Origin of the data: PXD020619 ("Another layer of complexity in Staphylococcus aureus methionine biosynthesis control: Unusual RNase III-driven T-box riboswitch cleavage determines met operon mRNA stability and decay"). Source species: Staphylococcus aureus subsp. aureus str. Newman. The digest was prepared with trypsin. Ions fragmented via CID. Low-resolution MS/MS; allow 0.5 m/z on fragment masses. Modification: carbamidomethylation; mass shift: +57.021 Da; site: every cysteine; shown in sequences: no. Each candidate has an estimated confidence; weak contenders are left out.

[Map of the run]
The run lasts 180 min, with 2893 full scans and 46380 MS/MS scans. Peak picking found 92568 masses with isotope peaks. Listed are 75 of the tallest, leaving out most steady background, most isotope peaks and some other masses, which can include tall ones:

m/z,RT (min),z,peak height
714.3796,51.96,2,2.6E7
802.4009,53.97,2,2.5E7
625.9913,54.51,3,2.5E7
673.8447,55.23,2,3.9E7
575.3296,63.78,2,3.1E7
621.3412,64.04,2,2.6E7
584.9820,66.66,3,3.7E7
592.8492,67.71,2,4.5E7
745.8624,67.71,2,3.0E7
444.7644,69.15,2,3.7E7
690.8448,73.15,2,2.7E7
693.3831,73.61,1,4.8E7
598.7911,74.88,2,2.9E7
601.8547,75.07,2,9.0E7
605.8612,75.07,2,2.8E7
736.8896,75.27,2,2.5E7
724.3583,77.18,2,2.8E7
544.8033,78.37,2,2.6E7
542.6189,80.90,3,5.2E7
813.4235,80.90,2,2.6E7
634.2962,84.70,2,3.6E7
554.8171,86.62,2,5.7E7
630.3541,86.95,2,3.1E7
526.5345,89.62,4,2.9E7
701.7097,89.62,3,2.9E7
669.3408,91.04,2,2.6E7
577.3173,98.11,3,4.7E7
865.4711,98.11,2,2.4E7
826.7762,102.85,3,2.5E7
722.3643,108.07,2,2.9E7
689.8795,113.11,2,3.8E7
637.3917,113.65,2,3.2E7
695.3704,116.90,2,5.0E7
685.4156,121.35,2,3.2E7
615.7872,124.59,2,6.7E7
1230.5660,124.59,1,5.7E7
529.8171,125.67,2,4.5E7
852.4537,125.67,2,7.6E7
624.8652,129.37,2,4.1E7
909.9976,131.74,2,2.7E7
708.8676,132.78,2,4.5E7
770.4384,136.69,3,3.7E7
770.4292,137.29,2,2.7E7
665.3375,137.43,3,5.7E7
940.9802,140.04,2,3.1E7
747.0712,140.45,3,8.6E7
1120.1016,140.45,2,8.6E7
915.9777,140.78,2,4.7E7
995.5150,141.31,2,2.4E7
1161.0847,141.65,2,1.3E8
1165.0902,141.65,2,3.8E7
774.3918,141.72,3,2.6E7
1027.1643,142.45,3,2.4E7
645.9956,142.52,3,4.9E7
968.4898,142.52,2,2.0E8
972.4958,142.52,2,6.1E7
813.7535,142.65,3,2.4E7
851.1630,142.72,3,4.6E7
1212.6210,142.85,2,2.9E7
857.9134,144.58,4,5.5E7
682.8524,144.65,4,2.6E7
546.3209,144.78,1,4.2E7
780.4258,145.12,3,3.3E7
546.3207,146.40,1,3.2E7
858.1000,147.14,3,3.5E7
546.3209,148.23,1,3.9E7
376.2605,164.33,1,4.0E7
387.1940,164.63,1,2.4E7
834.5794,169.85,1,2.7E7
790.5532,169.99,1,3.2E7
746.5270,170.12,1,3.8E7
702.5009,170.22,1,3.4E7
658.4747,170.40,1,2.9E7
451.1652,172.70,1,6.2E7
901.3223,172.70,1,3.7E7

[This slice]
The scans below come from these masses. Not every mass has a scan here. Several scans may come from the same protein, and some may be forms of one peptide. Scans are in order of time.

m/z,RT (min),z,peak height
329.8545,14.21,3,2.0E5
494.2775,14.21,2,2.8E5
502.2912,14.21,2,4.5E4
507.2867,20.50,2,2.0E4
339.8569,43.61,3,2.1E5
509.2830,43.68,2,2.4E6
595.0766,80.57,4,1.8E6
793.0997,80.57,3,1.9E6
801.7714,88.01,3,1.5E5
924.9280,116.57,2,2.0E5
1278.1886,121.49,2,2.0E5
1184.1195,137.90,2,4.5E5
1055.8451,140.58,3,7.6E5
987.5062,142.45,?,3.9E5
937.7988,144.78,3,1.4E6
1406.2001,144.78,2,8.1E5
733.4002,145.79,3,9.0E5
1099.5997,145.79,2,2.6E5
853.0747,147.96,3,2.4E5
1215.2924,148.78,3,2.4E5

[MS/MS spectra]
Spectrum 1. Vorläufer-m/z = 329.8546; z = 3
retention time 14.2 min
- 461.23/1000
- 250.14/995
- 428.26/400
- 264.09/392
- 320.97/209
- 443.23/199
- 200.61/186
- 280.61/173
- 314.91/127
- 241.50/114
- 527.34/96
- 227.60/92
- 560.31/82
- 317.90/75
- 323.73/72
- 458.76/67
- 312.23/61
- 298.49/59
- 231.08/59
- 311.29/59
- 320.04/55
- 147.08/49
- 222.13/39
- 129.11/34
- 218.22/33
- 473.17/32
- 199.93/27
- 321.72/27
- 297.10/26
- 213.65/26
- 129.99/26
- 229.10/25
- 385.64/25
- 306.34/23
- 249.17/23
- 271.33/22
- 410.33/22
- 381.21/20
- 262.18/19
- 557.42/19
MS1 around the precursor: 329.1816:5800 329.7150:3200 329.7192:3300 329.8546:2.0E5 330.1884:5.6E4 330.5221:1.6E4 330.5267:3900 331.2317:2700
Ions assigned: 129.11 = y1-H2O+, 147.08 = y1+, 218.22 = y2+, 264.09 = b5++, 280.61 = y5++, 428.26 = b4+, 443.23 = y4-H2O+, 458.76 = y8++, 461.23 = y4+, 527.34 = b5+, 560.31 = y5+
Plausible peptides:
#1 AKEVVENAK: 99%

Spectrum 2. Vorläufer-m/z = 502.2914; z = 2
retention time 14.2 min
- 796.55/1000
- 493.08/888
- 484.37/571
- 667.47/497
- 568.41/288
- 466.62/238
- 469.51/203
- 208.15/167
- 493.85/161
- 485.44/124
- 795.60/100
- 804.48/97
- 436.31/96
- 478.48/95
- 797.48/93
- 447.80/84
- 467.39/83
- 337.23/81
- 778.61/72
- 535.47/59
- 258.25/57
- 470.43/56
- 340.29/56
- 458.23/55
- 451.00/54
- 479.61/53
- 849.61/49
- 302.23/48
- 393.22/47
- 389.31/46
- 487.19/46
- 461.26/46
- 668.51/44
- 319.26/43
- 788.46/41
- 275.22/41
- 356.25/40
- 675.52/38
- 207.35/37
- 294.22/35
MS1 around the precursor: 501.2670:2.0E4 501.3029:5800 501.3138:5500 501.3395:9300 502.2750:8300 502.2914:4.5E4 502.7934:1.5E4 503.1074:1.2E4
Ions assigned: 208.15 = b2+, 319.26 = b3-H2O+, 337.23 = b3+, 340.29 = y3+, 436.31 = b4+, 469.51 = y4+, 470.43 = y4+ isotope, 493.08 = precursor-H2O++, 535.47 = b5+, 568.41 = y5+, 667.47 = y6+, 668.51 = y6+ isotope, 796.55 = y7+, 797.48 = y7+ isotope, 849.61 = b8+
Plausible peptides:
#1 AK[+8.0142]EVVENAK[+8.0142]: 99%

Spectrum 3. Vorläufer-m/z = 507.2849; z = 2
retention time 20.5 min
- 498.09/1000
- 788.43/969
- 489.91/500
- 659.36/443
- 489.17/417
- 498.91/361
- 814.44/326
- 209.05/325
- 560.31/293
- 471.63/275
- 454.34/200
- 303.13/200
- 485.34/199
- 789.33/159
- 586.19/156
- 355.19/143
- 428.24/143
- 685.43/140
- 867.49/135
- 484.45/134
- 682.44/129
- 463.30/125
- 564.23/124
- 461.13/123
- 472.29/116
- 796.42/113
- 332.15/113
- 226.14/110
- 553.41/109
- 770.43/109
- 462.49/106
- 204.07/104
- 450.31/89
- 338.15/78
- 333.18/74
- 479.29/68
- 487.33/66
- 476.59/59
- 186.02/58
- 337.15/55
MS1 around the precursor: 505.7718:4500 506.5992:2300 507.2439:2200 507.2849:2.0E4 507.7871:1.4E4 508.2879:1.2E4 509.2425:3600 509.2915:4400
Relative to scan 1, this peptide measures about 26.01 Da heavier. Recurring here: that scan's y4+ and y5+. Moved by the same mass: scan 1's b4+ to 454.34, b5+ to 553.41.
Ions assigned: 209.05 = b2-NH3+, 226.14 = b2+, 332.15 = y3+, 337.15 = b3-H2O+, 338.15 = b3-NH3+, 355.19 = b3+, 454.34 = b4+, 461.13 = y4+, 498.09 = precursor-H2O++, 553.41 = b5+, 560.31 = y5+, 659.36 = y6+, 682.44 = b6+, 770.43 = y7-H2O+, 788.43 = y7+, 789.33 = y7+ isotope, 796.42 = b7+, 867.49 = b8+
Plausible peptides:
#1 [+26.0157]-AKEVVENAK: 65%

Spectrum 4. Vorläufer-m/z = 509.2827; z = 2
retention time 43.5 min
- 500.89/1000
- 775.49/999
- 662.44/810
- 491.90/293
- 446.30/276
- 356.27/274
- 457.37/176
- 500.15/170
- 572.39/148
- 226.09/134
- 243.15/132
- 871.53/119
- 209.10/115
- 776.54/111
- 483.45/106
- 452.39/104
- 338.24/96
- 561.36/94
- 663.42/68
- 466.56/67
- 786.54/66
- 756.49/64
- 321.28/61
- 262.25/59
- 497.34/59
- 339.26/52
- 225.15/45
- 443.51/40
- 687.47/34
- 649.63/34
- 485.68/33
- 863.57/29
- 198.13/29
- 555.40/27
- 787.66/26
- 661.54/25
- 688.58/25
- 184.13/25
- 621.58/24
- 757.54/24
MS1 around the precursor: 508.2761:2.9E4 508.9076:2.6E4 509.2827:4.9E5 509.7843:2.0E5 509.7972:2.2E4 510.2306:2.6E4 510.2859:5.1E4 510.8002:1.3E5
Ions assigned: 225.15 = b2-H2O+, 226.09 = b2-NH3+, 243.15 = b2+, 262.25 = y2+, 338.24 = b3-H2O+, 356.27 = b3+, 446.30 = y4+, 452.39 = y8++, 457.37 = b4+, 500.15 = precursor-H2O++, 555.40 = b5-NH3+, 561.36 = y5+, 572.39 = b5+, 662.44 = y6+, 663.42 = y6+ isotope, 756.49 = b7+, 775.49 = y7+, 776.54 = y7+ isotope, 871.53 = b8+
Plausible peptides:
#1 NKITDAIDK: 99%

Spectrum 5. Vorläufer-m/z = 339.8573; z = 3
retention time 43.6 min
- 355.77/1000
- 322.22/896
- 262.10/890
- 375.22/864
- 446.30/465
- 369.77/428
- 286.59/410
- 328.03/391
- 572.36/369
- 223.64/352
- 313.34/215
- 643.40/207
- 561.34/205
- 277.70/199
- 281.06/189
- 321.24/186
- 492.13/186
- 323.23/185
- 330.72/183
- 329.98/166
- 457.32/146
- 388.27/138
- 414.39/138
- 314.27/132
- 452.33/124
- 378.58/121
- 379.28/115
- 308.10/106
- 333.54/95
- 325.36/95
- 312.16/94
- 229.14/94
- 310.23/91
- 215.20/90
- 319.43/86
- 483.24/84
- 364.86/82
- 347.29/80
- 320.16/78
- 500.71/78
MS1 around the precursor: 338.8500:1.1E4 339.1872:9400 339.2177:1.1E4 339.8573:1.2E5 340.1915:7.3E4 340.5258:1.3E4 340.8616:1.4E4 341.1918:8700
Same neutral mass as scan 4, in a different charge state and at about the same time. Shared peaks include that scan's b4+, b5+, y2+, y4+, y5+ and y8++.
Ions assigned: 223.64 = y4++, 229.14 = b4++, 262.10 = y2+, 277.70 = b5-H2O++, 286.59 = b5++, 313.34 = b6-H2O++, 322.22 = b6++, 369.77 = b7-H2O++, 375.22 = y3+, 388.27 = y7++, 446.30 = y4+, 452.33 = y8++, 457.32 = b4+, 561.34 = y5+, 572.36 = b5+, 643.40 = b6+
Plausible peptides:
#1 NKITDAIDK: 99%

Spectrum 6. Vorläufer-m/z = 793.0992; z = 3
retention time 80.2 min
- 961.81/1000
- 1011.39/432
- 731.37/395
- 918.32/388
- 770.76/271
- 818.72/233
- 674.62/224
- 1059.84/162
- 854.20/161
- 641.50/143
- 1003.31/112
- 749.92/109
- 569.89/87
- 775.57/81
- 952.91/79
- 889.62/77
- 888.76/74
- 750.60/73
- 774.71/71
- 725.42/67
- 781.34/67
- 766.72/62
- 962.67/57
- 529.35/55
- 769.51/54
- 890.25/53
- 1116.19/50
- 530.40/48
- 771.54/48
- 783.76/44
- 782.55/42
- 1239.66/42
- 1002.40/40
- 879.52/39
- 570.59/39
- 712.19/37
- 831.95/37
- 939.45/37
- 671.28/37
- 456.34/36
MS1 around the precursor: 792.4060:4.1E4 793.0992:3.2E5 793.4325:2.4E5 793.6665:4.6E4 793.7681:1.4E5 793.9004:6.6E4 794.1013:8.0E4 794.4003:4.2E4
Ions assigned: 456.34 = b5+, 569.89 = y16+++ or y10++, 641.50 = y19+++, 671.28 = b8+, 674.62 = y20+++, 731.37 = y22+++, 749.92 = y14++, 818.72 = y15++, 854.20 = y16++, 879.52 = b10+, 889.62 = y17++, 918.32 = y18++, 961.81 = y19++, 1003.31 = b21++, 1011.39 = y20++, 1059.84 = b22++, 1116.19 = b23++, 1239.66 = b14+
Plausible peptides:
#1 ADGLVSGAAHSTGDTVRPALQIIK: 99%

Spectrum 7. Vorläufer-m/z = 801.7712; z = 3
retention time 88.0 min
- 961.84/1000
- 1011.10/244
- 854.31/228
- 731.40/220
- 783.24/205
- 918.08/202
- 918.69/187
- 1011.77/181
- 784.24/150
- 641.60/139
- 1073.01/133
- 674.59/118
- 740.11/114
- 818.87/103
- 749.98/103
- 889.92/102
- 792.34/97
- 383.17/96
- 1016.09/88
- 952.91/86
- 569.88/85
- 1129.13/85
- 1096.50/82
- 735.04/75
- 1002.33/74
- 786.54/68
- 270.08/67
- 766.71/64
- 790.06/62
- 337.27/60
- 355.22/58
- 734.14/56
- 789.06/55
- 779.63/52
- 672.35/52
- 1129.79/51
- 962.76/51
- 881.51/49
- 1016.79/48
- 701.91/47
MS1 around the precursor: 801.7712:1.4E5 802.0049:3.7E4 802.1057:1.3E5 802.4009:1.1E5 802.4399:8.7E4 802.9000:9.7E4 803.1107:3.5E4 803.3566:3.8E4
Relative to scan 6, this peptide measures about 26.02 Da heavier. Shared peaks include that scan's y16++, y17++, y18++, y19++, y19+++, y20++, y20+++ and y22+++. Shifted by that mass, divided by the ion's charge: that scan's b21++ to 1016.09, b22++ to 1073.01, b23++ to 1129.13.
Ions assigned: 270.08 = b3+, 383.17 = b4+, 569.88 = y16+++ or y10++, 641.60 = y19+++, 674.59 = y20+++, 731.40 = y22+++, 749.98 = y14++, 818.87 = y15++, 854.31 = y16++, 889.92 = y17++, 918.08 = y18++, 961.84 = y19++, 1011.10 = y20++, 1016.09 = b21++, 1073.01 = b22++, 1096.50 = y22++, 1129.13 = b23++
Plausible peptides:
#1 [+26.0157]-ADGLVSGAAHSTGDTVRPALQIIK: 80%

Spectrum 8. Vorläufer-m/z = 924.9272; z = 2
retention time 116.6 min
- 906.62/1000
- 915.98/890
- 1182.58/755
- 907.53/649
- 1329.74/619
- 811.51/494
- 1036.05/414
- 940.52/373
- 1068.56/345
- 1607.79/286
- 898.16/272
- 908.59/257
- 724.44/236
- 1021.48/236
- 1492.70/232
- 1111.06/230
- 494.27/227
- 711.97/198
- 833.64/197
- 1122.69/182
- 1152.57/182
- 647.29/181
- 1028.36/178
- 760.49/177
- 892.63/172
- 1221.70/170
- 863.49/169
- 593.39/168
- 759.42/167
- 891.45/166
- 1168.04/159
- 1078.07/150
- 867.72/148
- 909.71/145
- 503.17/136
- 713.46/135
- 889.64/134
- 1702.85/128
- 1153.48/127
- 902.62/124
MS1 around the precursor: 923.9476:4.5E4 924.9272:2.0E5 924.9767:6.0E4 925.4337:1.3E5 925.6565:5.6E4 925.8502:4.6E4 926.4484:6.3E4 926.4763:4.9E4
Ions assigned: 494.27 = y4+, 503.17 = b4-NH3+, 593.39 = y5+, 724.44 = y6+, 811.51 = y7+, 891.45 = b7-H2O+, 915.98 = precursor-H2O++, 940.52 = y8+, 1021.48 = b8-NH3+, 1068.56 = y9+, 1182.58 = y10+, 1329.74 = y11+, 1492.70 = y12+, 1607.79 = y13+, 1702.85 = b14+
Plausible peptides:
#1 QLDYFNQESMVEAFK: 99%

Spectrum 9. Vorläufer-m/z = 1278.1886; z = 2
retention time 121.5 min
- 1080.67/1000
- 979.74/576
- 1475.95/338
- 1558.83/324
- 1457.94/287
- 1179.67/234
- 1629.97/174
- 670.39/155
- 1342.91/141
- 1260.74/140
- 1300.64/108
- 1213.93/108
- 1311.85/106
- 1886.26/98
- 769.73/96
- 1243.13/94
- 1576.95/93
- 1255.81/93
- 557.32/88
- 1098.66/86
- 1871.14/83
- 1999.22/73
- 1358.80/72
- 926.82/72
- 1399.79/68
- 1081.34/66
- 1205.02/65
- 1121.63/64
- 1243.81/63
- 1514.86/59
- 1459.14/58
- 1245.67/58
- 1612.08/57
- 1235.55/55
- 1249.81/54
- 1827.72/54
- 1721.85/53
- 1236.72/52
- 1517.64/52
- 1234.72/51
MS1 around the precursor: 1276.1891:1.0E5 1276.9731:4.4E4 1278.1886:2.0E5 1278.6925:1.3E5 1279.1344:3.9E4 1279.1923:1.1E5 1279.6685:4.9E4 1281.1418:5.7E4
Ions assigned: 557.32 = y5+ or b6+, 670.39 = y6+, 769.73 = y7+, 926.82 = b9+, 979.74 = y9+, 1080.67 = y10+, 1098.66 = b11+, 1121.63 = y21++, 1179.67 = y11+, 1213.93 = b12+, 1342.91 = y12+, 1358.80 = b13-H2O+, 1457.94 = y13+, 1459.14 = y13+ isotope, 1475.95 = b14+, 1558.83 = y14+, 1576.95 = b15+, 1612.08 = y15-H2O+, 1629.97 = y15+, 1871.14 = y17+, 1886.26 = b18+
Plausible peptides:
#1 VLTAATQLQATDYVTPIVLGDETK[+8.0142]: 99%

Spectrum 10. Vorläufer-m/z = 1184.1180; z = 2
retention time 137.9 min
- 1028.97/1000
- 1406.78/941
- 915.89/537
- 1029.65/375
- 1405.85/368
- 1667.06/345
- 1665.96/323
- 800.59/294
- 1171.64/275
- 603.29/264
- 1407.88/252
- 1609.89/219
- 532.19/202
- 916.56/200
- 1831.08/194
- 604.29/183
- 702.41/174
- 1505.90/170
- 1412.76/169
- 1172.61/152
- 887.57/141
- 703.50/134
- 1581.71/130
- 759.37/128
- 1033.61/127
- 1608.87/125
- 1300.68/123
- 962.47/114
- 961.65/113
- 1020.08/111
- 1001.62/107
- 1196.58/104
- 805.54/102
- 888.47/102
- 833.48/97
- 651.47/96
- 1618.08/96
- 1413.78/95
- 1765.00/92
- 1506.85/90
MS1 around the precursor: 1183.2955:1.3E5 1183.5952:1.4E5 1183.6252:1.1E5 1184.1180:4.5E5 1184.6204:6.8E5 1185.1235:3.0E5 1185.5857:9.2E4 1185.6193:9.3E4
Ions assigned: 532.19 = b5+, 603.29 = b6+, 604.29 = y5+, 702.41 = b7+, 759.37 = b8+, 800.59 = y7+, 833.48 = y16++, 887.57 = y8+, 888.47 = y8+ isotope, 1001.62 = y9+, 1171.64 = y11+, 1172.61 = y11+ isotope, 1196.58 = b12+, 1412.76 = y13+, 1413.78 = y13+ isotope, 1608.87 = y15+, 1665.96 = y16+, 1667.06 = y16+ isotope, 1765.00 = y17+
Plausible peptides:
#1 [+26.0157]-LGGYDAVGPVLQGLNSPVNDLSR: 90%

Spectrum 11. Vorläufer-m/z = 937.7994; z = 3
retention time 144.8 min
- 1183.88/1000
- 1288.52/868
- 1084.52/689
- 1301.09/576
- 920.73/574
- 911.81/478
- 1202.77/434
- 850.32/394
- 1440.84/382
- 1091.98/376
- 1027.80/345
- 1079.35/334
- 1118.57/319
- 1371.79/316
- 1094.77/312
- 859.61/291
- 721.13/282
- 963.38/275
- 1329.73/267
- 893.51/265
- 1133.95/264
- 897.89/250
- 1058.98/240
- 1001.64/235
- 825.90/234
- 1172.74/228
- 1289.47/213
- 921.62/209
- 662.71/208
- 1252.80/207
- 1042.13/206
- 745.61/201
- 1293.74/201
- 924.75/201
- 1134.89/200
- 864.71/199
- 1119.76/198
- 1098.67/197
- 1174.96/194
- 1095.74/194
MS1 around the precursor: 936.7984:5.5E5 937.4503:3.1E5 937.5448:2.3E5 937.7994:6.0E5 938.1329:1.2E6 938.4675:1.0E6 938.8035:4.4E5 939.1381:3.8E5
Ions assigned: 662.71 = b12-H2O++, 721.13 = b13++, 850.32 = y15++, 859.61 = b15++, 963.38 = y17++, 1027.80 = y18++, 1091.98 = y19++, 1094.77 = y10+, 1095.74 = y10+ isotope, 1133.95 = b20++, 1174.96 = b21-H2O++, 1183.88 = b21++, 1301.09 = b23++, 1371.79 = y12+, 1440.84 = b13+
Plausible peptides:
#1 ATEEQAQELLNNVNYFGTMLVYAGK[+8.0142]: 60%

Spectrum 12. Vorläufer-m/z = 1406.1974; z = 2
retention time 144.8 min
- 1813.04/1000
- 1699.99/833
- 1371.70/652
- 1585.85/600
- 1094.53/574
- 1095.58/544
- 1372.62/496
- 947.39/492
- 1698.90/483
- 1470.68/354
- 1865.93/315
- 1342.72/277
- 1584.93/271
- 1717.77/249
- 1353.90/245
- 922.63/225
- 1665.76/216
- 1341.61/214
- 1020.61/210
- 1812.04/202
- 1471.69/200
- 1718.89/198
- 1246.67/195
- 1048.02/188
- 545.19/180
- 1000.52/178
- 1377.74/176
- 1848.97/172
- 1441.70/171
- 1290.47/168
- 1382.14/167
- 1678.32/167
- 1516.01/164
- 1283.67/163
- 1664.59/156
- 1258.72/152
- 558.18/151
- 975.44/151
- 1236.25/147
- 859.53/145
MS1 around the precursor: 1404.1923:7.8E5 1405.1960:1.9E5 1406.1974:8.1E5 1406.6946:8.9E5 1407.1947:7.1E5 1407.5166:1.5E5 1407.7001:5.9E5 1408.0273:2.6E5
Ions assigned: 545.19 = y5+, 947.39 = y9+, 1000.52 = b9+, 1094.53 = y10+, 1246.67 = y22-H2O++, 1341.61 = b12+, 1371.70 = y12+, 1372.62 = y12+ isotope, 1470.68 = y13+, 1471.69 = y13+ isotope, 1584.93 = y14+, 1698.90 = y15+, 1717.77 = b15+, 1718.89 = b15+ isotope, 1812.04 = y16+
Plausible peptides:
#1 ATEEQAQELLNNVNYFGTMLVYAGK[+8.0142]: 90%

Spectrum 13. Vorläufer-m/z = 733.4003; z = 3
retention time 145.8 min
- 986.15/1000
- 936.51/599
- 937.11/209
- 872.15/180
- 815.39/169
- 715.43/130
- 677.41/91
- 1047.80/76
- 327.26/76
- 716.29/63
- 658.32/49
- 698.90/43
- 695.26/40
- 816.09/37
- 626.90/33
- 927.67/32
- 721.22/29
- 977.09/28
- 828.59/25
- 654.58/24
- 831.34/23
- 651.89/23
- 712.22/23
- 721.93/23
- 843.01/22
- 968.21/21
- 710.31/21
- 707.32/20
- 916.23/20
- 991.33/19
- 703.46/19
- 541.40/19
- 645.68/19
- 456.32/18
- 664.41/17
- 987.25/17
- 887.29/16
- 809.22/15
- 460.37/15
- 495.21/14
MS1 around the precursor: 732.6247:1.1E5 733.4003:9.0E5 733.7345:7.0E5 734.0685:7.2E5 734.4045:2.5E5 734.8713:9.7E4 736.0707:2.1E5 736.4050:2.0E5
Ions assigned: 327.26 = b3+, 626.90 = y11++, 677.41 = y12++, 710.31 = y6+, 715.43 = b6-NH3+, 716.29 = b6-NH3+ isotope, 815.39 = y14++, 828.59 = b7-NH3+, 872.15 = y15++, 936.51 = y16++, 977.09 = y17-H2O++, 986.15 = y17++
Plausible peptides:
#1 NLVEIYLTSIIDNLHNAQK: 90%

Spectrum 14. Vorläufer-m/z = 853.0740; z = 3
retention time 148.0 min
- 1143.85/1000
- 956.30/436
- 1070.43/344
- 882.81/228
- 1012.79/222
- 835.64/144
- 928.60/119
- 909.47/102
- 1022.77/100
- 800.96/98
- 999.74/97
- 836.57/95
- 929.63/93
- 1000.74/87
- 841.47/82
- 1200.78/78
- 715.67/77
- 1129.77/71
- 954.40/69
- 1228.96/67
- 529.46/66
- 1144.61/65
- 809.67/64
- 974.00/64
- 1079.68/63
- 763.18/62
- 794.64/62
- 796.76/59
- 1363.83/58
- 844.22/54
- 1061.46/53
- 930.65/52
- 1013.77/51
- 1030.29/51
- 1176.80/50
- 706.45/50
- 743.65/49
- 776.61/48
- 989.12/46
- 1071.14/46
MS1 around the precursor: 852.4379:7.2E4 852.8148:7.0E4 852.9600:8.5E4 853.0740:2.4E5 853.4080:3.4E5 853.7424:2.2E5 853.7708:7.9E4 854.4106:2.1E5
Ions assigned: 743.65 = b13++, 882.81 = b15++ or y14++, 909.47 = y7+, 956.30 = y15++, 1012.79 = y16++, 1070.43 = y17++, 1143.85 = y18++
Plausible peptides:
#1 TGIFDLFGYDLKDYDELFEEK: 99%

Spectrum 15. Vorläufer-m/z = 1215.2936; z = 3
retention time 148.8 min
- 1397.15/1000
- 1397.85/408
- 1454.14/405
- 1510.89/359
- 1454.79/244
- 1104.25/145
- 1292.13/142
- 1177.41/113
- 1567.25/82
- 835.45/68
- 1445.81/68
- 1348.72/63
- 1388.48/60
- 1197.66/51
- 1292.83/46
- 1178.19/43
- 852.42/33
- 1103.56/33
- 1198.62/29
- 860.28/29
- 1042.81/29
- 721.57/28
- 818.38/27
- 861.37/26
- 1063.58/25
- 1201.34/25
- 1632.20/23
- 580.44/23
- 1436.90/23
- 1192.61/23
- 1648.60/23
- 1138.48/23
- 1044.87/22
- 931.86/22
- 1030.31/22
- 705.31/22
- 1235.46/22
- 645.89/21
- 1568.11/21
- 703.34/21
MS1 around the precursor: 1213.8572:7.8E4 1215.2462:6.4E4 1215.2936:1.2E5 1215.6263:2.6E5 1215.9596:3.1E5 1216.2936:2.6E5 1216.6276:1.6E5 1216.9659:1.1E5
Ions assigned: 835.45 = b7-NH3+, 852.42 = b7+, 1103.56 = y20++, 1177.41 = y21++, 1292.13 = y23++, 1397.15 = y25++, 1454.14 = y26++, 1454.79 = b26-H2O++, 1567.25 = y28++, 1648.60 = y29++
Plausible peptides:
#1 FSNYLLNPINDFPELFTDTLVNSISANKDITK: 90%

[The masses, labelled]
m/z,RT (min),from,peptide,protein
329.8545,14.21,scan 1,AKEVVENAK,a variant or close relative of CsbD family protein (A0A6A8FZF4)
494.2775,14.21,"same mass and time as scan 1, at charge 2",AKEVVENAK,a variant or close relative of CsbD family protein (A0A6A8FZF4)
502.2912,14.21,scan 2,AK[+8.0142]EVVENAK[+8.0142],a variant or close relative of CsbD family protein (A0A6A8FZF4)
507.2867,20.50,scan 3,[+26.0157]-AKEVVENAK (uncertain),"a variant or close relative of CsbD family protein (A0A6A8FZF4), if the peptide is right"
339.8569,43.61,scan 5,NKITDAIDK,a variant or close relative of CsbD family protein (A0A6A8FZF4)
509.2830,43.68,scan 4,NKITDAIDK,a variant or close relative of CsbD family protein (A0A6A8FZF4)
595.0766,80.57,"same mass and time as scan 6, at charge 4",ADGLVSGAAHSTGDTVRPALQIIK,pta
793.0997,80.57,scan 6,ADGLVSGAAHSTGDTVRPALQIIK,pta
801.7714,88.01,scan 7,[+26.0157]-ADGLVSGAAHSTGDTVRPALQIIK (uncertain),"pta, if the peptide is right"
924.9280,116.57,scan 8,QLDYFNQESMVEAFK,Uncharacterized protein (A0A0H3K6Z2)
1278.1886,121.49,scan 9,VLTAATQLQATDYVTPIVLGDETK[+8.0142],pta
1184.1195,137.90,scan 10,[+26.0157]-LGGYDAVGPVLQGLNSPVNDLSR,pta
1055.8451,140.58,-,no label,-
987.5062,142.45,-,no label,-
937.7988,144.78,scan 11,ATEEQAQELLNNVNYFGTMLVYAGK[+8.0142] (uncertain),"pta, if the peptide is right"
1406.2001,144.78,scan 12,ATEEQAQELLNNVNYFGTMLVYAGK[+8.0142],pta
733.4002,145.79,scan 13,NLVEIYLTSIIDNLHNAQK,esaA
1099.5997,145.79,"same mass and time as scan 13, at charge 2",NLVEIYLTSIIDNLHNAQK,esaA
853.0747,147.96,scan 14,TGIFDLFGYDLKDYDELFEEK,Luciferase-like monooxygenase (A0A0H3K666)
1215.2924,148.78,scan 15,FSNYLLNPINDFPELFTDTLVNSISANKDITK,esaA

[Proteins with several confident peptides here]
- Scans 1, 2, 4 and 5: 2 peptides of CsbD family protein (GF572_07950, A0A6A8FZF4) or of its close relatives. Scan 3 may belong here too.
- Scans 6, 9, 10 and 12: 4 peptides of Phosphate acetyltransferase (pta, P65862). These scans cover residues 29-52, 93-141 and 286-308 of its 328 residues. Scans 7 and 11 may belong here too.
- Scans 13 and 15: 2 peptides of Type VII secretion system accessory factor EsaA (esaA, P0C049). These scans cover residues 159-177 and 193-224 of its 1009 residues.